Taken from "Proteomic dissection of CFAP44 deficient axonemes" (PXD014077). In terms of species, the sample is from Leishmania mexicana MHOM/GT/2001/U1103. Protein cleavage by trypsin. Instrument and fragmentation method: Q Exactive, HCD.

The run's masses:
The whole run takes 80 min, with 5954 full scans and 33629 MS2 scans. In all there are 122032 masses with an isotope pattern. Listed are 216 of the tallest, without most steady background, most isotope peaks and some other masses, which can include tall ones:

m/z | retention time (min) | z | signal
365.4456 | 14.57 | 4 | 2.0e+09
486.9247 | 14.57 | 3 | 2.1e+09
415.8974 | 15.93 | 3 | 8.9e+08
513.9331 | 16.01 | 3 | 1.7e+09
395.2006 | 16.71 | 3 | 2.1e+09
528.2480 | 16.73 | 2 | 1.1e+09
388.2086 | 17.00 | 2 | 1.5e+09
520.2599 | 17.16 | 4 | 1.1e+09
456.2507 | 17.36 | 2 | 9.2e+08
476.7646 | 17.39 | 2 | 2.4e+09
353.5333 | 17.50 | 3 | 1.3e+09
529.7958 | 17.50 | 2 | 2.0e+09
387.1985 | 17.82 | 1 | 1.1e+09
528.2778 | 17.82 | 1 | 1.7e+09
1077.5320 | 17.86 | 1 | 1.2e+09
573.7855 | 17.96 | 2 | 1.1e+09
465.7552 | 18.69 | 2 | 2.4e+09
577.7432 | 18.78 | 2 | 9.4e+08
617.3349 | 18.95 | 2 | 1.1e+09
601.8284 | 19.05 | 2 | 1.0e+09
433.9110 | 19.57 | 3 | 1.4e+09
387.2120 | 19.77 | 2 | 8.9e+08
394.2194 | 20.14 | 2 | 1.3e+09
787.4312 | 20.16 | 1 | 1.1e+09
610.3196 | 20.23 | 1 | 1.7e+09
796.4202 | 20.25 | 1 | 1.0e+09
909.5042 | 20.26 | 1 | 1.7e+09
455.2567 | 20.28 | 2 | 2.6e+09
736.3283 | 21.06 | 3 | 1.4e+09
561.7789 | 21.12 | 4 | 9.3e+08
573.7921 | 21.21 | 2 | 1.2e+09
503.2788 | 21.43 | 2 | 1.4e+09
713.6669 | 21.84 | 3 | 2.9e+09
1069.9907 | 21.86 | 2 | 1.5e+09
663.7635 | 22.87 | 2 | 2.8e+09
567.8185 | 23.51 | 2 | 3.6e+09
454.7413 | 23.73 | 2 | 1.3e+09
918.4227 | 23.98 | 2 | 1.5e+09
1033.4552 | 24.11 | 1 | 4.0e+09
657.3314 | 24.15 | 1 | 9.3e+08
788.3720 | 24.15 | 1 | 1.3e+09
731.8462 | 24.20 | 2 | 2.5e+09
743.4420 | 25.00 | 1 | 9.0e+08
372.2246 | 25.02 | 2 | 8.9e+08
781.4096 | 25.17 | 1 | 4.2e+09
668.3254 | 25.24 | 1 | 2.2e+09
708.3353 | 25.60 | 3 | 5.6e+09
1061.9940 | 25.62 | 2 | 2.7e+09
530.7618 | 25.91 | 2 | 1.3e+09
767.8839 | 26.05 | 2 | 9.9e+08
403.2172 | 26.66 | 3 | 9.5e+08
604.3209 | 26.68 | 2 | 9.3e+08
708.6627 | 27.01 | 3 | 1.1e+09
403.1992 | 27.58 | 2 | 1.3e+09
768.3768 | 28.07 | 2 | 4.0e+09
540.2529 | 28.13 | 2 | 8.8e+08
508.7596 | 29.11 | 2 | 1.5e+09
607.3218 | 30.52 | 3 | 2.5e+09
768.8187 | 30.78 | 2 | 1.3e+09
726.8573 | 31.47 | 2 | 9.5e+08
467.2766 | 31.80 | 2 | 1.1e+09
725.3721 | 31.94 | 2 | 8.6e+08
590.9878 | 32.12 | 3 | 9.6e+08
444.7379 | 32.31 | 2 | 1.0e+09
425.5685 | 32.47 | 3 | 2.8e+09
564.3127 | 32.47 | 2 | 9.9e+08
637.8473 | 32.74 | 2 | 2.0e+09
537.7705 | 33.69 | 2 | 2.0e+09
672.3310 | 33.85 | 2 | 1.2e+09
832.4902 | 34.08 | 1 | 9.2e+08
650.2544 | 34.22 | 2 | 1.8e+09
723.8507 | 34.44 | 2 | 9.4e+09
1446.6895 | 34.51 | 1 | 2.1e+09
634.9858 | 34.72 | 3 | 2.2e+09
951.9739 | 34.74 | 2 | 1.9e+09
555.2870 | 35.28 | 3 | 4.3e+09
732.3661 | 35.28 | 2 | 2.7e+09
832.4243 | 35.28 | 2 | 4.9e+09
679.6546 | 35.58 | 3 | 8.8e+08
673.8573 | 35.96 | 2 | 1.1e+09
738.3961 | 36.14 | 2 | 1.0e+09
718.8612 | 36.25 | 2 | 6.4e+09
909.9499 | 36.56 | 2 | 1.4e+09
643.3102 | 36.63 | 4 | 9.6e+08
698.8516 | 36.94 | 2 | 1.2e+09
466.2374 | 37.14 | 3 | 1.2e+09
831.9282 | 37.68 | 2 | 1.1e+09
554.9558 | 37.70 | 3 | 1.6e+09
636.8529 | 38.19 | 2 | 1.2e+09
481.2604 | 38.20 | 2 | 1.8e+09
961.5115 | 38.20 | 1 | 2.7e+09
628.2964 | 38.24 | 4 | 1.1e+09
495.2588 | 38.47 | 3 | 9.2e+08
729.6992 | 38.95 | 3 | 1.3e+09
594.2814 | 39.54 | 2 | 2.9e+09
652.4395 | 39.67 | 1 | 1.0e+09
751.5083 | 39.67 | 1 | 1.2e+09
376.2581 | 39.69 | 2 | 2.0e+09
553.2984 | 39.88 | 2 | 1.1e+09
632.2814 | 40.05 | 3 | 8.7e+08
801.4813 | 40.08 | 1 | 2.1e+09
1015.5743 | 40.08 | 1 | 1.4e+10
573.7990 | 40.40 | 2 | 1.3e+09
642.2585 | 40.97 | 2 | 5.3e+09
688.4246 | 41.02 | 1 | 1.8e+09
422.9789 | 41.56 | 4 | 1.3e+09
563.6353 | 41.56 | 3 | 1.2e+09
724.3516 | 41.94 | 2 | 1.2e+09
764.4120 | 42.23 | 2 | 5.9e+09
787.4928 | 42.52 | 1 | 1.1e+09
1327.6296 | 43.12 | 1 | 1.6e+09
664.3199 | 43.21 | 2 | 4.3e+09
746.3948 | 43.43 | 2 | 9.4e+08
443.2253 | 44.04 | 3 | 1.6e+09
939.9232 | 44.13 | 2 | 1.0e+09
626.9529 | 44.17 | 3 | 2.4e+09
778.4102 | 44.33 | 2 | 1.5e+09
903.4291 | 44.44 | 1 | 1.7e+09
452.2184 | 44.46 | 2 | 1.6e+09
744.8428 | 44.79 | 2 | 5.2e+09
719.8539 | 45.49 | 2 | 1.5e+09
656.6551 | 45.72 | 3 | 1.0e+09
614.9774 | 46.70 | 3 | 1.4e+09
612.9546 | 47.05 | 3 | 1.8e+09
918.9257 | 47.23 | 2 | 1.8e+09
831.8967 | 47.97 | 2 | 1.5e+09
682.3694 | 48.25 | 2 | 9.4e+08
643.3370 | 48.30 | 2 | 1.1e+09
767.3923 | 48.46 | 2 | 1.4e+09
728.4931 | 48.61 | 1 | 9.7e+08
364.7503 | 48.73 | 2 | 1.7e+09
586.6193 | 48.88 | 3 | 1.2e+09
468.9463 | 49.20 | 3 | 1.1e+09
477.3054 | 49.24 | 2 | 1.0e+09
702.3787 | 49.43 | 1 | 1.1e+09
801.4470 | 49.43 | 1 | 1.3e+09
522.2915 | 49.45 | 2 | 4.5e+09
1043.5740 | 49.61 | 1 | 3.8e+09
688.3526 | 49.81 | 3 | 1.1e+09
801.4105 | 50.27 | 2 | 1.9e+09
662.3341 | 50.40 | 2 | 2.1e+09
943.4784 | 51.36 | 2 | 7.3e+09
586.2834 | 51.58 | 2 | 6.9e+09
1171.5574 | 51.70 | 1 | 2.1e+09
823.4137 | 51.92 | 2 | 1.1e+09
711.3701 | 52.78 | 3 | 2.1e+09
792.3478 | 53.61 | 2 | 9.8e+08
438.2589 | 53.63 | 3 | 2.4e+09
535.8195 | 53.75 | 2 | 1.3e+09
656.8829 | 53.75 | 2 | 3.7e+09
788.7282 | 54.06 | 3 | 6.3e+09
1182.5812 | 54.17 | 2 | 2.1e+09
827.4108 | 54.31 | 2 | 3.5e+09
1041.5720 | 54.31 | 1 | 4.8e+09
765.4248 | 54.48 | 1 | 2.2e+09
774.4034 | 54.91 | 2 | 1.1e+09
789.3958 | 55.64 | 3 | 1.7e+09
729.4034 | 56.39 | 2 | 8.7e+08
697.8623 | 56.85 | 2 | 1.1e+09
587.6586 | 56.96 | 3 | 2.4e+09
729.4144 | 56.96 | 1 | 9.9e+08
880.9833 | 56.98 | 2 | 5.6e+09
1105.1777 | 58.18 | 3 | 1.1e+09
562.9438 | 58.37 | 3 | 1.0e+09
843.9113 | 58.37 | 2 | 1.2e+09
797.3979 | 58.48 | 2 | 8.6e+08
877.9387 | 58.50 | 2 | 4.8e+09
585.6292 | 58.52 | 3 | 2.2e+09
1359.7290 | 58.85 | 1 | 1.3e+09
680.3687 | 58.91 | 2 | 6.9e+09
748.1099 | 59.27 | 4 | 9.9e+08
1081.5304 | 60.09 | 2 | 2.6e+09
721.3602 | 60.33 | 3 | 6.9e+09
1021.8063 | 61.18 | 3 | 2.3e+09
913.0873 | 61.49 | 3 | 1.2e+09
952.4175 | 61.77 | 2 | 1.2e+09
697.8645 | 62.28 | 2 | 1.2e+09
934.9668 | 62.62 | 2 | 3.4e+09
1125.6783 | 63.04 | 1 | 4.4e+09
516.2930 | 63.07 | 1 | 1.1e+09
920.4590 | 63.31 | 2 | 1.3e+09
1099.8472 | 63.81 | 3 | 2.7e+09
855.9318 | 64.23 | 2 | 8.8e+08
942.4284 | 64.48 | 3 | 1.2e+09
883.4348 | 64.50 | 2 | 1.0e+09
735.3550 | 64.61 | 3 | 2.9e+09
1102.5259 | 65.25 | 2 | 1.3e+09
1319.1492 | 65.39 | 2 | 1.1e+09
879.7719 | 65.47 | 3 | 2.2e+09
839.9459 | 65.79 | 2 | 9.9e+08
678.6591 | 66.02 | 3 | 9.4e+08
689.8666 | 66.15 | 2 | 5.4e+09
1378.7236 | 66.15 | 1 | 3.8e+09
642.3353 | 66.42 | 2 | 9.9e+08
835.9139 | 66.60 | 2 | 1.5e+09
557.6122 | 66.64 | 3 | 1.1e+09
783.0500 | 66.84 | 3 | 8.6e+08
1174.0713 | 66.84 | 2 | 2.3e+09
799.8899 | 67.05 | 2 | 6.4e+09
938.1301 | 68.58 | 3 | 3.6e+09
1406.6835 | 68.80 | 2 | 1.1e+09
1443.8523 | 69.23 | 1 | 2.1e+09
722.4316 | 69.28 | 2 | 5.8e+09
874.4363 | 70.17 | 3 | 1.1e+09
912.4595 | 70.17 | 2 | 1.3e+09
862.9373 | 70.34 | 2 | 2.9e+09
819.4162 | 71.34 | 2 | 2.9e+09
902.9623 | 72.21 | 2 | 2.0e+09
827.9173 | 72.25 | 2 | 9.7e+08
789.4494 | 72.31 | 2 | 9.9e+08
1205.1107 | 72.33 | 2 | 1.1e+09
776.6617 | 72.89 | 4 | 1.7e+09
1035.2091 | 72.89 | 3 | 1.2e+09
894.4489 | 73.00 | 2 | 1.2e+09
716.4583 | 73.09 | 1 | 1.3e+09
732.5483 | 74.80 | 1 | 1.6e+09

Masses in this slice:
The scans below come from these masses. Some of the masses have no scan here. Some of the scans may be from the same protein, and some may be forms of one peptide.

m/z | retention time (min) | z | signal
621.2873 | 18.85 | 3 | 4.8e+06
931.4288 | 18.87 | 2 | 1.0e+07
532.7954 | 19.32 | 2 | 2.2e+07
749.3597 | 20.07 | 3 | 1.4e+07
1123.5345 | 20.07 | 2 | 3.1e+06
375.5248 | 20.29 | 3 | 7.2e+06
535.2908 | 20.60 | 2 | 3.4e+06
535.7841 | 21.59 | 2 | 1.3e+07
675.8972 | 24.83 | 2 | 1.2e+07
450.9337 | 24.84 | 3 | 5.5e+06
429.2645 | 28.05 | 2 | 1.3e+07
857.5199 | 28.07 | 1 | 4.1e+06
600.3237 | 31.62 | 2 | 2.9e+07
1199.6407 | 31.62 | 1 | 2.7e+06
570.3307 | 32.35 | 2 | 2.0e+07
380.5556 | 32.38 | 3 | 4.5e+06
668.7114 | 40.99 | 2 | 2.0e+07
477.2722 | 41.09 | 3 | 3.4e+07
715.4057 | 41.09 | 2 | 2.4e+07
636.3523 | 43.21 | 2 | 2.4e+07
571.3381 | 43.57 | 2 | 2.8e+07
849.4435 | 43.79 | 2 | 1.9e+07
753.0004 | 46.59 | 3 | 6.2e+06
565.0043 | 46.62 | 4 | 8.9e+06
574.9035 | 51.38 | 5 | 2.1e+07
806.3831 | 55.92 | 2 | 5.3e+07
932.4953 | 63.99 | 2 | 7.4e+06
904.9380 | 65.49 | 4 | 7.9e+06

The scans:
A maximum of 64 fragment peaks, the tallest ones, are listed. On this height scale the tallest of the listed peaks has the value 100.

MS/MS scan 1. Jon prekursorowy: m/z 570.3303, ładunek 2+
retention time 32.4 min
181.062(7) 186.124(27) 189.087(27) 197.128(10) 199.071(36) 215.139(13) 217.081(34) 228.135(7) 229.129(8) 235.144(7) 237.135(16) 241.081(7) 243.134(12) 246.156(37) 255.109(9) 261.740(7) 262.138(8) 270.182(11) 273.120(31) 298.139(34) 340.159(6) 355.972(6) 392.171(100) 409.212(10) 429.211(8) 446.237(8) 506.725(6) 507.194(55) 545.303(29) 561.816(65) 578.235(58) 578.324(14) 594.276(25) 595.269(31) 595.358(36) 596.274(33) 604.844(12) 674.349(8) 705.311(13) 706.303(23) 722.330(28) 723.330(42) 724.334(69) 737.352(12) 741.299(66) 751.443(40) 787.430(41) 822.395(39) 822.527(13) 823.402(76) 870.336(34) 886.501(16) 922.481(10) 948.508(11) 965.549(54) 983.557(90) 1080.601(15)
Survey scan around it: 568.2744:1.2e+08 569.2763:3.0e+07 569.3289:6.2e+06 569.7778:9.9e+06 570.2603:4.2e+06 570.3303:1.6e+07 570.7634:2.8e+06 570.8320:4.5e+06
Candidates, best first:
* RPVLEVGVDR - near certain, 99%
Interpreted peaks: 983.557 [y9], 561.816 [p-17^2], 965.549 [b9], 787.430 [y7], 751.443 [b7], 595.358 [b5], 273.120 [y2-17], 545.303 [y5], 237.135 [b2-17], 886.501 [y8], 578.324 [b5-17], 948.508 [b9-17], 674.349 [y6], 446.237 [y4], 429.211 [y4-17]

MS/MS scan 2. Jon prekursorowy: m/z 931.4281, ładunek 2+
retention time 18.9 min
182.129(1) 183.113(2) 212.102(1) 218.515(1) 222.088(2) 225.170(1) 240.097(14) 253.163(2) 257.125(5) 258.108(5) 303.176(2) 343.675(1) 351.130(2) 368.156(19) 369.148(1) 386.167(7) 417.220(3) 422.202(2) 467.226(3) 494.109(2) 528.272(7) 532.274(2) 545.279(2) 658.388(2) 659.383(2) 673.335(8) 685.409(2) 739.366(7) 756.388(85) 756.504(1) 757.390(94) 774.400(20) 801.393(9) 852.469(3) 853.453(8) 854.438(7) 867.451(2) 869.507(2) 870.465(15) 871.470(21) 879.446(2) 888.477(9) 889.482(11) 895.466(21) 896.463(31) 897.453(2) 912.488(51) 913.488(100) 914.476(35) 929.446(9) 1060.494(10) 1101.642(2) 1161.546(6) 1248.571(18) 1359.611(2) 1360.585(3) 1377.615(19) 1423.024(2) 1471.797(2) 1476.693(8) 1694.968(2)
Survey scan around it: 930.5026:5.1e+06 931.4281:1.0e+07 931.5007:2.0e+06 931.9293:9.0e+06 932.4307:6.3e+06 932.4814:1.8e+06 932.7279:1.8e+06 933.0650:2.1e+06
Candidates, best first:
* EQQVESTMQQQQNQR - near certain, 99%
Interpreted peaks: 368.156 [b3-18], 1377.615 [y11], 1248.571 [y10], 240.097 [b2-18], 1060.494 [y8], 929.446 [y7], 801.393 [y6], 1476.693 [y12], 673.335 [y5], 386.167 [b3], 1161.546 [y9], 258.108 [b2], 467.226 [b4-18], 417.220 [y3], 1360.585 [y11-17], 545.279 [y4], 1359.611 [y11-18], 303.176 [y2]

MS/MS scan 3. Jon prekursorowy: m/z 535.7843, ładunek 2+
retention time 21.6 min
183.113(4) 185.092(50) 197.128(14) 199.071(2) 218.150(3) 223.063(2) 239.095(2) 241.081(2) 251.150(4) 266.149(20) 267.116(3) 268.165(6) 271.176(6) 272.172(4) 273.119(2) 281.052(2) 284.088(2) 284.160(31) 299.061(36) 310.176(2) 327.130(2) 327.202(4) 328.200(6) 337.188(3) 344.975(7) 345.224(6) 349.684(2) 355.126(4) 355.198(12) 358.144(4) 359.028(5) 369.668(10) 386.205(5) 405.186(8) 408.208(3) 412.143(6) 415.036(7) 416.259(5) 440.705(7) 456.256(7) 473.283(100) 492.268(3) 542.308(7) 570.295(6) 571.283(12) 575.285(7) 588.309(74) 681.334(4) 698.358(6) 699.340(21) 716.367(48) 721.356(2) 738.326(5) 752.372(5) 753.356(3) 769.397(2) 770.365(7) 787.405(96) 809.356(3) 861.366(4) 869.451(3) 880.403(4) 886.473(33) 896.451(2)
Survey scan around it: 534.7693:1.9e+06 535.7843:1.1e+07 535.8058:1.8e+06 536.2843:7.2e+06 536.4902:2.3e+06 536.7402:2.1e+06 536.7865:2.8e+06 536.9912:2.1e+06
Candidates, best first:
* SPVAQN(+0.98)GAGLR - near certain, 99%
Interpreted peaks: 473.283 [y5], 787.405 [y8], 588.309 [y6], 185.092 [b2], 716.367 [y7], 886.473 [y9], 284.160 [b3], 699.340 [y7-17], 266.149 [b3-18], 197.128 [internal-PV], 571.283 [y6-17], 355.198 [b4], 456.256 [y5-17], 268.165 [internal-PVA], 271.176 [y2-17], 328.200 [y3-17], 345.224 [y3], 416.259 [y4], 327.202 [a4], 869.451 [y9-17], 337.188 [b4-18], 492.268 [y10^2], 896.451 [b10]

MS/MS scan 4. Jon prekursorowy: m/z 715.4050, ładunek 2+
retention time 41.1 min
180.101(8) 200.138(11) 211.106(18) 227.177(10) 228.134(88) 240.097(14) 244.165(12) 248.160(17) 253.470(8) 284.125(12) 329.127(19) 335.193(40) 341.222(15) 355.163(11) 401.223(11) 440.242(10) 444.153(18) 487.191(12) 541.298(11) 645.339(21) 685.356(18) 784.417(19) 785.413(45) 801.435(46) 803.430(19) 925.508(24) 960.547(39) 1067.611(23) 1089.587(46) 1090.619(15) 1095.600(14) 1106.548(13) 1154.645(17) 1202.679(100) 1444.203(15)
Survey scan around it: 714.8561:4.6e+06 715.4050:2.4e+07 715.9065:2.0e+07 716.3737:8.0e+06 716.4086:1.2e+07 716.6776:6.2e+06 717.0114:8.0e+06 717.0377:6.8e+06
Candidates, best first:
* VQLEAIRDAVSTK - near certain, 99%
Interpreted peaks: 1202.679 [y11], 228.134 [b2], 1089.587 [y10], 335.193 [y3], 960.547 [y9], 925.508 [b8], 211.106 [b2-17], 248.160 [y2], 341.222 [b3], 200.138 [a2], 541.298 [b5]

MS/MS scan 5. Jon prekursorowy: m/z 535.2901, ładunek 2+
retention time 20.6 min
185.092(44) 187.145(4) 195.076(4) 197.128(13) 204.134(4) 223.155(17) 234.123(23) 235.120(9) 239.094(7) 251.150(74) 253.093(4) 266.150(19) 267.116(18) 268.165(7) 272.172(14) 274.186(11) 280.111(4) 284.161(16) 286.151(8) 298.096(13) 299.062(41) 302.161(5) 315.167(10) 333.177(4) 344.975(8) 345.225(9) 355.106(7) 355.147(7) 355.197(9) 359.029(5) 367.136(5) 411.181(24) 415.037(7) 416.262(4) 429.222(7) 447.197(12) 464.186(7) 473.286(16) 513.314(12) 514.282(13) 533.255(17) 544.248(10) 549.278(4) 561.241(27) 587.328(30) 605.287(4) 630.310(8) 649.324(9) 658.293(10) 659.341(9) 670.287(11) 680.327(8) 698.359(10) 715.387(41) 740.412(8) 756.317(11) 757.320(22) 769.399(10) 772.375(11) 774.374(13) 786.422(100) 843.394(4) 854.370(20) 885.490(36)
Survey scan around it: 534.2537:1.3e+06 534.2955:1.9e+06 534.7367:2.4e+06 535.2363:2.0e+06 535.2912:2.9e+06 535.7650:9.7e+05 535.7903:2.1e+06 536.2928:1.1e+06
Compared with scan 3, this peptide measures about 0.99 Da lighter. Shared peaks include scan 3's b2, b3, b4, y3, y4 and y5. Shifted by that mass: scan 3's y6 to 587.328, y7 to 715.387, y8 to 786.422, y9 to 885.490.
Candidates, best first:
* SPVAQNGAGLR - near certain, 99%
Interpreted peaks: 786.422 [y8], 185.092 [b2], 715.387 [y7], 885.490 [y9], 587.328 [y6], 266.150 [b3-18], 284.161 [b3], 473.286 [y5], 698.359 [y7-17], 769.399 [y8-17], 345.225 [y3], 355.197 [b4], 268.165 [internal-PVA], 416.262 [y4]

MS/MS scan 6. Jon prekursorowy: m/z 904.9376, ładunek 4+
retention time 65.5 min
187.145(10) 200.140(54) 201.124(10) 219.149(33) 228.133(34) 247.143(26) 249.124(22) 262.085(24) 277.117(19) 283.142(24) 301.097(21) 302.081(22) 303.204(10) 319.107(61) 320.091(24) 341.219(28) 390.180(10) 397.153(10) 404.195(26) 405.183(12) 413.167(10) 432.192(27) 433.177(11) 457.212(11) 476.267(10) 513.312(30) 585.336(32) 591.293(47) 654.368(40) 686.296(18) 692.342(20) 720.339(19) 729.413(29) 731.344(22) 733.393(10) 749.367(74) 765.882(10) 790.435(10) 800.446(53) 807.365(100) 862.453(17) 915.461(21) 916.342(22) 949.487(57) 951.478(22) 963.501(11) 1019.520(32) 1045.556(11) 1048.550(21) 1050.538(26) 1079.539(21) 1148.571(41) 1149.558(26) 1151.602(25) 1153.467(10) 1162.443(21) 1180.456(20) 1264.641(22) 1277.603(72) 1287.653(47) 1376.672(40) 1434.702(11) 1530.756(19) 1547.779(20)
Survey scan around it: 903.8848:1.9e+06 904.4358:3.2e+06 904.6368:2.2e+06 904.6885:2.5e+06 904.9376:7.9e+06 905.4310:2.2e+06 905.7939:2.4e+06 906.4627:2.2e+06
Candidates, best first: none found

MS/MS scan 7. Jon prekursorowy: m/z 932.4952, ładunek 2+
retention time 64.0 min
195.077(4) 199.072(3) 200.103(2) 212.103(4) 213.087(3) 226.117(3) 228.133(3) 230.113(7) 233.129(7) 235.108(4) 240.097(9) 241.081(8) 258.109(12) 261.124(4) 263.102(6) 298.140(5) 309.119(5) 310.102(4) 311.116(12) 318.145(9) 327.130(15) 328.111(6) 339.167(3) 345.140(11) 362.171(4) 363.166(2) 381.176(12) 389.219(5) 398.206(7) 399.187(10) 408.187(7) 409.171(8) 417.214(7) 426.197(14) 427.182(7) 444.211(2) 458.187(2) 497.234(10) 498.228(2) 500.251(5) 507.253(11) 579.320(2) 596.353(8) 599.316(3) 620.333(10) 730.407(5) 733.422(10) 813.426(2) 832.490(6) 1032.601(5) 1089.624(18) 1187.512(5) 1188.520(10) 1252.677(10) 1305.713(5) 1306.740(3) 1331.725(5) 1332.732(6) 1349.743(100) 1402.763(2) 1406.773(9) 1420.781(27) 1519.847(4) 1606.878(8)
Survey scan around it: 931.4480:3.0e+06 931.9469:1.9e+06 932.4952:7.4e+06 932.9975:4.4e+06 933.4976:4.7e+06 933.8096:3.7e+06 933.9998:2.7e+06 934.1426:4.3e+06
Candidates, best first:
* QESVAPYGVTVLLGSTSR - near certain, 99%
Interpreted peaks: 1349.743 [y13], 1420.781 [y14], 1089.624 [y11], 327.130 [b3-18], 426.197 [b4-18], 258.109 [b2], 345.140 [b3], 507.253 [y5], 620.333 [y6], 497.234 [b5-18], 733.422 [y7], 318.145 [internal-PYG], 240.097 [b2-18], 241.081 [b2-17], 1606.878 [y16], 417.214 [internal-PYGV], 230.113 [a2], 427.182 [b4-17], 233.129 [internal-PY-28], 832.490 [y8], 328.111 [b3-17], 1332.732 [y13-18 13C], 1032.601 [y10], 1331.725 [y13-18], 1519.847 [y15], 261.124 [internal-PY], 444.211 [b4], 1402.763 [y14-18]

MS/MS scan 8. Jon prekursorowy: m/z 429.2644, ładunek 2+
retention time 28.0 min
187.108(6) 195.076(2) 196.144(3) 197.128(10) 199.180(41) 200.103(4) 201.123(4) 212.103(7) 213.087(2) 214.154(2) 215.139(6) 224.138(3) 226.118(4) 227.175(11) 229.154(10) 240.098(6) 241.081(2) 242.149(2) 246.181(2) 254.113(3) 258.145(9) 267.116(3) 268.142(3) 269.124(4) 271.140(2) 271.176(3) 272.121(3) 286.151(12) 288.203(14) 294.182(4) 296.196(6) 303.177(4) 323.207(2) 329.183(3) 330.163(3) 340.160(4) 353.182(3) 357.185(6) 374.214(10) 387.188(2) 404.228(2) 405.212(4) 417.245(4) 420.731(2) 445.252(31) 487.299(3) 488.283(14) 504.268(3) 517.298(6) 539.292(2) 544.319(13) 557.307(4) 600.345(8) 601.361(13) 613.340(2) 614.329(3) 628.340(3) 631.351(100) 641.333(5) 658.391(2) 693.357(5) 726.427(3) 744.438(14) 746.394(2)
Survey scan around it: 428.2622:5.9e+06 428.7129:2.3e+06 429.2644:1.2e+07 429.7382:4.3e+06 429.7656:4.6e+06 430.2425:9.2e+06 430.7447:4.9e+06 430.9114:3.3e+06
Candidates, best first:
* LLSVAAQR - near certain, 99%
Interpreted peaks: 631.351 [y6], 199.180 [a2], 445.252 [y4], 744.438 [y7], 544.319 [y5], 286.151 [y2-17], 227.175 [b2], 374.214 [y3], 258.145 [internal-SVA], 187.108 [internal-SV], 357.185 [y3-17], 296.196 [b3-18], 201.123 [internal-LS], 303.177 [y2], 200.103 [internal-AQ], 329.183 [internal-SVAA], 614.329 [y6-17], 726.427 [y7-18], 613.340 [y6-18], 271.140 [internal-AAQ], 242.149 [internal-VAA]

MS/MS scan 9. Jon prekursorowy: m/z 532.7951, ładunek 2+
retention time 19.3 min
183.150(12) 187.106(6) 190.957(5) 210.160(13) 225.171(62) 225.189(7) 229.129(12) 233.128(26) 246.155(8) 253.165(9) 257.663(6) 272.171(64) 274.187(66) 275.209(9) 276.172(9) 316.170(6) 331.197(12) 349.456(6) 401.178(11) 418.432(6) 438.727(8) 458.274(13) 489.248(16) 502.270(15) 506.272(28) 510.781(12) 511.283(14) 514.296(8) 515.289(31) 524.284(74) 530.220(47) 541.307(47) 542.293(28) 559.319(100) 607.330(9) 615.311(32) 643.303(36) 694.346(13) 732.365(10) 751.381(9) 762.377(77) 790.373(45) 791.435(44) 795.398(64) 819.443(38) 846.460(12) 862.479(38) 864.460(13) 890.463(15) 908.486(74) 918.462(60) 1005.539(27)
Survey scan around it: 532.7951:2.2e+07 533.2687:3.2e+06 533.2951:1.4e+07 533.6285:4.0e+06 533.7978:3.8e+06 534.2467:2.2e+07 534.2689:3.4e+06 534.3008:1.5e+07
Candidates, best first:
* RLTSTPYAR - near certain, 99%
Interpreted peaks: 559.319 [b5], 524.284 [p-17^2], 908.486 [y8], 795.398 [y7], 541.307 [b5-18], 791.435 [a7], 819.443 [b7], 862.479 [a8], 542.293 [b5-17], 506.272 [y4], 489.248 [y4-17], 890.463 [b8], 694.346 [y6], 458.274 [b4], 229.129 [y2-17], 253.165 [b2-17], 607.330 [y5], 246.155 [y2]

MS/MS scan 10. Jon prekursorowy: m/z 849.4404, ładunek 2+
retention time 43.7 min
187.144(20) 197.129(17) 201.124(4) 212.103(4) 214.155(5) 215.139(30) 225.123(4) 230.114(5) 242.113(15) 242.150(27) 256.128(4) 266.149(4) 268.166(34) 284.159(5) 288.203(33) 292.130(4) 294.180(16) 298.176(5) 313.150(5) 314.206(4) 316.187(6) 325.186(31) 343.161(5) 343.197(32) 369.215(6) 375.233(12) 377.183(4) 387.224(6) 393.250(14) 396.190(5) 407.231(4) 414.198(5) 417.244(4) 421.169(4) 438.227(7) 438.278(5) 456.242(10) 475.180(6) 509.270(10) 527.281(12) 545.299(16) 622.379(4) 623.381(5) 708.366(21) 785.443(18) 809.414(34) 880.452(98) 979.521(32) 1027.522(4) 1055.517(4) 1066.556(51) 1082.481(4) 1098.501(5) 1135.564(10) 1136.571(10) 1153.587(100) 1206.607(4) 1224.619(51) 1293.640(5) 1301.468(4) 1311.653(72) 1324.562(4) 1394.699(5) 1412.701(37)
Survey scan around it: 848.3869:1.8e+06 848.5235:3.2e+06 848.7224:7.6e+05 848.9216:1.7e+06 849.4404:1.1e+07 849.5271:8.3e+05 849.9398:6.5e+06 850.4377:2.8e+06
Candidates, best first:
* ATLTSASSVATYQELR - near certain, 99%
Interpreted peaks: 880.452 [y7], 1311.653 [y12], 1224.619 [y11], 1066.556 [y9], 1412.701 [y13], 268.166 [b3-18], 809.414 [y6], 288.203 [y2], 979.521 [y8], 215.139 [internal-TL], 708.366 [y5], 187.144 [internal-TL-28], 197.129 [internal-TL-18], 527.281 [b6-18], 1136.571 [b12-18 13C], 456.242 [b5-18], 1135.564 [b12-18], 369.215 [b4-18], 316.187 [internal-TLT], 387.224 [b4], 1394.699 [y13-18], 1293.640 [y12-18], 298.176 [internal-TLT-18], 417.244 [y3], 292.130 [internal-YQ], 421.169 [internal-YQE], 1206.607 [y11-18]

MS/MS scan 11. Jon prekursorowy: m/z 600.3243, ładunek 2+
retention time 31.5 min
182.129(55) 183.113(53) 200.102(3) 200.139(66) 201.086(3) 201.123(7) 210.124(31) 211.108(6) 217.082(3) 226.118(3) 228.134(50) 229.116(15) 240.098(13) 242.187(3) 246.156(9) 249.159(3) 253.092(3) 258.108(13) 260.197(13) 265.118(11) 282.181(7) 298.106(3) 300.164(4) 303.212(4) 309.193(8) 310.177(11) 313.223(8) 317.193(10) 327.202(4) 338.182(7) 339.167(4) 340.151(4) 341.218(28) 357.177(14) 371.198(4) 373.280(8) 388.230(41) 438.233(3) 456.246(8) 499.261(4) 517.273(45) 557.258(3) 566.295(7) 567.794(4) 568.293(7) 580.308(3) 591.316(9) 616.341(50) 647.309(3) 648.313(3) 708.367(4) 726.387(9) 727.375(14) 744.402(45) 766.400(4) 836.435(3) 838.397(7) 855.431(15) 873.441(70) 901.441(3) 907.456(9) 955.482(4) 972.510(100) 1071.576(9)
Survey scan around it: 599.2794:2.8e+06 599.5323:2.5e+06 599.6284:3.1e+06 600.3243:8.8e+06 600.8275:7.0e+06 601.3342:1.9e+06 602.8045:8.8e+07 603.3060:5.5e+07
Candidates, best first:
* QVVEQVEAAAR - near certain, 99%
Interpreted peaks: 972.510 [y9], 873.441 [y8], 200.139 [a2], 228.134 [b2], 616.341 [y6], 744.402 [y7], 517.273 [y5], 388.230 [y4], 210.124 [b2-18], 855.431 [y8-18], 357.177 [internal-VEQ], 727.375 [y7-17], 258.108 [internal-EQ], 240.098 [internal-EQ-18], 310.177 [b3-17], 317.193 [y3], 1071.576 [y10], 246.156 [y2], 591.316 [p-18^2], 726.387 [y7-18], 309.193 [b3-18], 456.246 [b4], 566.295 [b5-18], 211.108 [b2-17], 499.261 [y5-18], 955.482 [y9-17], 339.167 [internal-VEQ-18], 327.202 [b3], 300.164 [y3-17], 201.086 [internal-EA], 438.233 [b4-18]

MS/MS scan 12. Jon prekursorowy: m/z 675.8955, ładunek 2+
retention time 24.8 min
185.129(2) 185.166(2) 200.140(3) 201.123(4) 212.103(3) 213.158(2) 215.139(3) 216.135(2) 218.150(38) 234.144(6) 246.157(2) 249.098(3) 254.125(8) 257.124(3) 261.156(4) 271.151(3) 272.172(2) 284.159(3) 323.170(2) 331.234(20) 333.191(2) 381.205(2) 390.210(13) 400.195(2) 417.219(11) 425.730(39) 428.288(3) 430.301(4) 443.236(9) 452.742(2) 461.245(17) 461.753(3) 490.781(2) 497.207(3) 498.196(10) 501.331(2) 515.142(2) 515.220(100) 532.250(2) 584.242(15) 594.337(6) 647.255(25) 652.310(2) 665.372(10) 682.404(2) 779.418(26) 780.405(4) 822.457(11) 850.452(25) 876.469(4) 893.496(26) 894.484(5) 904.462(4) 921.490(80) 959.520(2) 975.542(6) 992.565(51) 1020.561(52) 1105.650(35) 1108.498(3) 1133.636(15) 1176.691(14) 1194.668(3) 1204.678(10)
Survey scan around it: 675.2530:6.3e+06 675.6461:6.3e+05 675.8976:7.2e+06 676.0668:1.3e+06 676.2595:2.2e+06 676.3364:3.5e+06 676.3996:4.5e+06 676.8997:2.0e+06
Candidates, best first:
* RPPATAANAAVLAK - near certain, 99%
Interpreted peaks: 921.490 [b10], 1020.561 [b11], 992.565 [a11], 425.730 [b9^2], 218.150 [y2], 1105.650 [a12], 779.418 [b8], 893.496 [a10], 850.452 [b9], 331.234 [y3], 461.245 [b10^2], 1133.636 [b12], 1176.691 [y13-18], 390.210 [b8^2], 822.457 [a9], 417.219 [b9-17^2], 665.372 [b7], 1204.678 [b13], 594.337 [b6], 201.123 [y2-17], 430.301 [y4], 904.462 [b10-17], 200.140 [y2-18], 1194.668 [y13], 257.124 [internal-AAN], 452.742 [b10-17^2], 213.158 [internal-VL], 333.191 [b7^2], 381.205 [b8-18^2], 185.129 [internal-LA], 185.166 [internal-VL-28], 501.331 [y5]

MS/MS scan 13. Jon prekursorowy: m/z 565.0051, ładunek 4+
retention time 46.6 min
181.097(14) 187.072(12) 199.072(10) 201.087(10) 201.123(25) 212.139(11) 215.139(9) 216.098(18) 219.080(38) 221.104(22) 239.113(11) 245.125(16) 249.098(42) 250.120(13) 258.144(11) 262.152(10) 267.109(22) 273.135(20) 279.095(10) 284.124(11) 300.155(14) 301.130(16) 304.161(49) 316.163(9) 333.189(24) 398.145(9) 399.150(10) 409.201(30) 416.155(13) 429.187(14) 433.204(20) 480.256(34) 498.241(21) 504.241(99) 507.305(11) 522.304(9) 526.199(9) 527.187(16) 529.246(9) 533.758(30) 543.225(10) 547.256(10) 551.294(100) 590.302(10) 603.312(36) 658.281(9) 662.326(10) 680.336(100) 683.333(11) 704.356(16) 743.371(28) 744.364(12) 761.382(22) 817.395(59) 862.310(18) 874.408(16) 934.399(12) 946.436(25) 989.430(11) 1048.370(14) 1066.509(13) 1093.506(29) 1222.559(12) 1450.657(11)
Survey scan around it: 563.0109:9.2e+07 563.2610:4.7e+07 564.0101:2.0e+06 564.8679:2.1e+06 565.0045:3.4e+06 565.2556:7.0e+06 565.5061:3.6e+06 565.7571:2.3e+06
Candidates, best first:
* TNYQHYDLEFEHEAFASR - near certain, 99%
Interpreted peaks: 551.294 [y5], 680.336 [y6], 817.395 [y7], 480.256 [y4], 409.201 [y7^2], 1093.506 [y9], 946.436 [y8], 333.189 [y3], 273.135 [y7^3], 216.098 [b2], 245.125 [y2-17], 429.187 [internal-YQH], 416.155 [internal-HYD], 1222.559 [y10], 1450.657 [y12], 989.430 [b16-18^2], 262.152 [y2], 547.256 [y9^2], 199.072 [b2-17], 662.326 [y6-18], 316.163 [y3-17]

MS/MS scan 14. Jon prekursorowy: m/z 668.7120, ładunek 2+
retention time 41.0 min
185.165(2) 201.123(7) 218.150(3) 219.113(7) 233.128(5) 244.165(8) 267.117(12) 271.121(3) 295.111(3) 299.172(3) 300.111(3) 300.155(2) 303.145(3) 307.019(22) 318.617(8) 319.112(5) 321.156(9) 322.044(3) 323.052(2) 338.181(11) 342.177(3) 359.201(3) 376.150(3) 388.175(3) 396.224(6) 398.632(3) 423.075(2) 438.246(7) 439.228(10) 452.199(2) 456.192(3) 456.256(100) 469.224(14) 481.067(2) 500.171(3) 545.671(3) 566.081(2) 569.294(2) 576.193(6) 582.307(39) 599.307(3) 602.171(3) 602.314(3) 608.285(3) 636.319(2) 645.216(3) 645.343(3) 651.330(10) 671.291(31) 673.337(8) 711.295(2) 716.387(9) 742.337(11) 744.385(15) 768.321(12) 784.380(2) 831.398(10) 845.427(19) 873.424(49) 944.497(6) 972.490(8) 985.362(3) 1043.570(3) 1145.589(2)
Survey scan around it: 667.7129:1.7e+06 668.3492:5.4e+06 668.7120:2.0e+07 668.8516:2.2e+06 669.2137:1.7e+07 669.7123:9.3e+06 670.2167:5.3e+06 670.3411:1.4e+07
Candidates, best first: no reliable match

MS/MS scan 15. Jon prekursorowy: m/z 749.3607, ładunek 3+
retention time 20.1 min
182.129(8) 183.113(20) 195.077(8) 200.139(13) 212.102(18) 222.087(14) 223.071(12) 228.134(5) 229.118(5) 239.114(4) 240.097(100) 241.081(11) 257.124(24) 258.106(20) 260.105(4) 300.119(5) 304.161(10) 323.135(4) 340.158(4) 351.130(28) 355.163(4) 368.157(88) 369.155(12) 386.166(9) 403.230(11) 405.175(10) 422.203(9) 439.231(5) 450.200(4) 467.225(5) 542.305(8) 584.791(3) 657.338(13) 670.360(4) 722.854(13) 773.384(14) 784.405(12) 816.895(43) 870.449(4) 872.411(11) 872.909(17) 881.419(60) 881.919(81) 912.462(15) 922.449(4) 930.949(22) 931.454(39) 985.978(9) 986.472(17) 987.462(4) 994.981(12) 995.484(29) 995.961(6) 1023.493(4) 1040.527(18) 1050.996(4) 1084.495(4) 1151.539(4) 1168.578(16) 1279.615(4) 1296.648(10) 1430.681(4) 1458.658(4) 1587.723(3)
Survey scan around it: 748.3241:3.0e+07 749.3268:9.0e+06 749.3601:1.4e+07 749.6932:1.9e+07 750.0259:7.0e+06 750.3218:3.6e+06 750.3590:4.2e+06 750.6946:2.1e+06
Candidates, best first:
* EQQVESTMQQQQNQRVER - near certain, 99%
Interpreted peaks: 240.097 [b2-18], 368.157 [b3-18], 881.919 [y14^2 13C], 881.419 [y14^2], 816.895 [y13^2], 931.454 [y15^2 13C], 995.484 [y16^2 13C], 257.124 [internal-QQ], 930.949 [y15^2], 258.106 [b2], 1040.527 [y8-17], 986.472 [y16-17^2], 872.909 [y14-17^2], 1168.578 [y9-17], 912.462 [y7-17], 773.384 [y12^2], 200.139 [internal-QV-28], 657.338 [y10^2], 722.854 [y11^2], 994.981 [y16^2], 784.405 [y6-17], 872.411 [y14-18^2], 241.081 [b2-17], 403.230 [y3], 304.161 [y2], 1296.648 [y10-17], 386.166 [b3], 985.978 [y16-18^2], 542.305 [y4-17], 228.134 [internal-QV], 229.118 [internal-VE], 467.225 [b4-18], 260.105 [internal-MQ], 670.360 [y5-17], 922.449 [y15-17^2], 584.791 [y9-17^2]

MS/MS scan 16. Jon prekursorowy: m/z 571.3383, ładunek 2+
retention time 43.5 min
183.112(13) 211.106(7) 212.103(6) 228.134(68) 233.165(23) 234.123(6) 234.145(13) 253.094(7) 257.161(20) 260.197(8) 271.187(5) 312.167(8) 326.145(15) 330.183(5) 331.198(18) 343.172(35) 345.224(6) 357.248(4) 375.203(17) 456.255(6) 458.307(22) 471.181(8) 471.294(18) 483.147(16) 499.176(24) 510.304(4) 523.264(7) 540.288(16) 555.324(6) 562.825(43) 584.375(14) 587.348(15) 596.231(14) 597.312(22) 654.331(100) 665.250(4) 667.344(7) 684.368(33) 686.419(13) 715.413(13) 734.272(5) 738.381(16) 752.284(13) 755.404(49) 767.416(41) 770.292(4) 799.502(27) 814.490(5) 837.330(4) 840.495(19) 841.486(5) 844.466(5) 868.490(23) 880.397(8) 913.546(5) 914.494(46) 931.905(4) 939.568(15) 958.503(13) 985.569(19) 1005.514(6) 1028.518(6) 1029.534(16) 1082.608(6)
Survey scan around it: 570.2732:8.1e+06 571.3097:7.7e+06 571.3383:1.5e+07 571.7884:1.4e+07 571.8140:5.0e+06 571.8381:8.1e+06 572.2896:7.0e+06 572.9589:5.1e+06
Candidates, best first:
* RADLVEAIVR - near certain, 99%
Interpreted peaks: 755.404 [b7], 562.825 [p-17^2], 343.172 [b3], 684.368 [b6], 799.502 [y7], 868.490 [b8], 458.307 [y4], 257.161 [y2-17], 840.495 [a8], 985.569 [y9], 738.381 [b7-17], 326.145 [b3-17], 587.348 [y5], 686.419 [y6], 667.344 [b6-17], 555.324 [b5], 456.255 [b4]
Looks chimeric with: IANEMLGGPLK [z=2] - 260.197 [y2], 357.248 [y3], 471.294 [y5], 584.375 [y6], 715.413 [y7], 958.503 [y9], 1029.534 [y10]

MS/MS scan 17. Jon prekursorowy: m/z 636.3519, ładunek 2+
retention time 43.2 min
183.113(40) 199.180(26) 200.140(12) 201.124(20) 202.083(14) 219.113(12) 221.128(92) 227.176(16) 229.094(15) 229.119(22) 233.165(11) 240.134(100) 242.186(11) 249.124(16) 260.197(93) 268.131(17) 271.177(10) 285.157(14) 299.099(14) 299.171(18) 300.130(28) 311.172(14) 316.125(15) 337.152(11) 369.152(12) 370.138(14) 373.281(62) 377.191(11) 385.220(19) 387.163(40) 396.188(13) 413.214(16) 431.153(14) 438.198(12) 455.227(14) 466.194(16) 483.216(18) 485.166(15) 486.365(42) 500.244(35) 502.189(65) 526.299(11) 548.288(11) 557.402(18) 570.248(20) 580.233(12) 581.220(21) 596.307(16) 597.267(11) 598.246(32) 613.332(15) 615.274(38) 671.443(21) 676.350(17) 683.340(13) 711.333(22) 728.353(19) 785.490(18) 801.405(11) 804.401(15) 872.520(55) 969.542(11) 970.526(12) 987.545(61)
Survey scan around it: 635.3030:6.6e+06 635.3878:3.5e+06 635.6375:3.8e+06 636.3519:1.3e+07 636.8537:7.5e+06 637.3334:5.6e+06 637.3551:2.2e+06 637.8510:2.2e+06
Candidates, best first:
* GNLDSNNALILK - near certain, 99%
Interpreted peaks: 260.197 [y2], 373.281 [y3], 987.545 [y9], 872.520 [y8], 486.365 [y4], 387.163 [internal-SNNA], 300.130 [internal-NNA], 671.443 [y6], 557.402 [y5], 299.171 [internal-NAL], 785.490 [y7], 268.131 [b3-17], 413.214 [internal-NNAL], 316.125 [internal-SNN], 285.157 [b3], 431.153 [internal-DSNN], 970.526 [y9-17], 969.542 [y9-18], 242.186 [y2-18]

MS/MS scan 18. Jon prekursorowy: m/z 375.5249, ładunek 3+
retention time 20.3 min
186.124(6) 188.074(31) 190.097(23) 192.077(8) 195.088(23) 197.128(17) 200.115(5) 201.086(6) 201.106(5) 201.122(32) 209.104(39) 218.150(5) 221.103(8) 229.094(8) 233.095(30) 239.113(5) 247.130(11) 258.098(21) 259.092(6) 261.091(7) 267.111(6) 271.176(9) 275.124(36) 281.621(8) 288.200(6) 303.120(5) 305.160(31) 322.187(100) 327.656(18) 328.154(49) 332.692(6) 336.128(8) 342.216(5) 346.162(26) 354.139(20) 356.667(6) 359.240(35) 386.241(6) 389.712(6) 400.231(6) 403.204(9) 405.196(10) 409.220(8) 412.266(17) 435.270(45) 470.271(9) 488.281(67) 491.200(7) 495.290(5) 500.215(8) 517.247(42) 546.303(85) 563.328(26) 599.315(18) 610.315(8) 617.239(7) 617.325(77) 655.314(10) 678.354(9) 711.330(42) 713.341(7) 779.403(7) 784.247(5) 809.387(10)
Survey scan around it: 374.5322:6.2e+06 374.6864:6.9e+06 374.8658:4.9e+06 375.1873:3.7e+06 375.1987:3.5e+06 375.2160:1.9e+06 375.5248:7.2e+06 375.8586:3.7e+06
Candidates, best first:
* AHHTDQLFR - near certain, 99%
Interpreted peaks: 322.187 [y2], 546.303 [y4-17], 328.154 [b3-18], 435.270 [y3], 209.104 [b2], 305.160 [y2-17], 346.162 [b3], 563.328 [y4], 354.139 [internal-HTD], 678.354 [y5], 281.621 [b5^2], 336.128 [internal-HTD-18], 779.403 [y6], 491.200 [internal-HHTD]

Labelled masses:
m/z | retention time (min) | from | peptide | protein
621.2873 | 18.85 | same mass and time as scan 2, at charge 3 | EQQVESTMQQQQNQR | Translation initiation factor-like protein (E9AMD5)
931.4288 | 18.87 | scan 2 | EQQVESTMQQQQNQR | Translation initiation factor-like protein (E9AMD5)
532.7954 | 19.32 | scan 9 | RLTSTPYAR | Peptidase M28 domain-containing protein (E9AY83)
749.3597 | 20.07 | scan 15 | EQQVESTMQQQQNQRVER | Translation initiation factor-like protein (E9AMD5)
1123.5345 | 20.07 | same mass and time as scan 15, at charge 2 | EQQVESTMQQQQNQRVER | Translation initiation factor-like protein (E9AMD5)
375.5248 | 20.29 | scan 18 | AHHTDQLFR | Peptidase M28 domain-containing protein (E9AY83)
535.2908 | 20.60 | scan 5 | SPVAQNGAGLR | Peptidase M28 domain-containing protein (E9AY83)
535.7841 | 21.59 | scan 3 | SPVAQN(+0.98)GAGLR | Peptidase M28 domain-containing protein (E9AY83)
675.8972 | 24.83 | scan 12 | RPPATAANAAVLAK | Peptidase M28 domain-containing protein (E9AY83)
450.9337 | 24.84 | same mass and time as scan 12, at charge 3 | RPPATAANAAVLAK | Peptidase M28 domain-containing protein (E9AY83)
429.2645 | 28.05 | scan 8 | LLSVAAQR | Peptidase M28 domain-containing protein (E9AY83)
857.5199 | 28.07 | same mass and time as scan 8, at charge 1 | LLSVAAQR | Peptidase M28 domain-containing protein (E9AY83)
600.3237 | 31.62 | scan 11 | QVVEQVEAAAR | Peptidase M28 domain-containing protein (E9AY83)
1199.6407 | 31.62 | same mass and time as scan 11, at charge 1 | QVVEQVEAAAR | Peptidase M28 domain-containing protein (E9AY83)
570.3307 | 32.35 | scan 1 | RPVLEVGVDR | Peptidase M28 domain-containing protein (E9AY83)
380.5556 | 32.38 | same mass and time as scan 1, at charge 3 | RPVLEVGVDR | Peptidase M28 domain-containing protein (E9AY83)
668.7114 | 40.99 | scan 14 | unassigned | -
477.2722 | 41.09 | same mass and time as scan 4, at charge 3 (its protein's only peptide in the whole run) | VQLEAIRDAVSTK | Flagellar C1a complex subunit C1a-32 (E9ASM4) (rests on one peptide)
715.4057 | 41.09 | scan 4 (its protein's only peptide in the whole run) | VQLEAIRDAVSTK | Flagellar C1a complex subunit C1a-32 (E9ASM4) (rests on one peptide)
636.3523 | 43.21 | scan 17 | GNLDSNNALILK | Translation initiation factor-like protein (E9AMD5)
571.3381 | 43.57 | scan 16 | RADLVEAIVR | Peptidase M28 domain-containing protein (E9AY83)
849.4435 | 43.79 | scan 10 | ATLTSASSVATYQELR | Peptidase M28 domain-containing protein (E9AY83)
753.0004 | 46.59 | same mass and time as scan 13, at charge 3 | TNYQHYDLEFEHEAFASR | Peptidase M28 domain-containing protein (E9AY83)
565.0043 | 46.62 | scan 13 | TNYQHYDLEFEHEAFASR | Peptidase M28 domain-containing protein (E9AY83)
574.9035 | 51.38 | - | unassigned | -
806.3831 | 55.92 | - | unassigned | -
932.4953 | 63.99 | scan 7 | QESVAPYGVTVLLGSTSR | Peptidase M28 domain-containing protein (E9AY83)
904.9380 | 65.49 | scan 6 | unassigned | -

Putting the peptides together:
- Scans 1, 3, 5, 7, 8, 9, 10, 11, 12, 13, 16 and 18: 11 peptides of Peptidase M28 domain-containing protein (LMXM_26_1040, E9AY83). These scans cover residues 24-33, 147-154, 241-267, 326-336, 349-366, 378-386, 390-413, 449-459 and 479-494 of its 549 residues.
- Scans 2, 15 and 17: 3 peptides of Translation initiation factor-like protein (LMXM_08_0550, E9AMD5). These scans cover residues 139-156 and 256-267 of its 344 residues.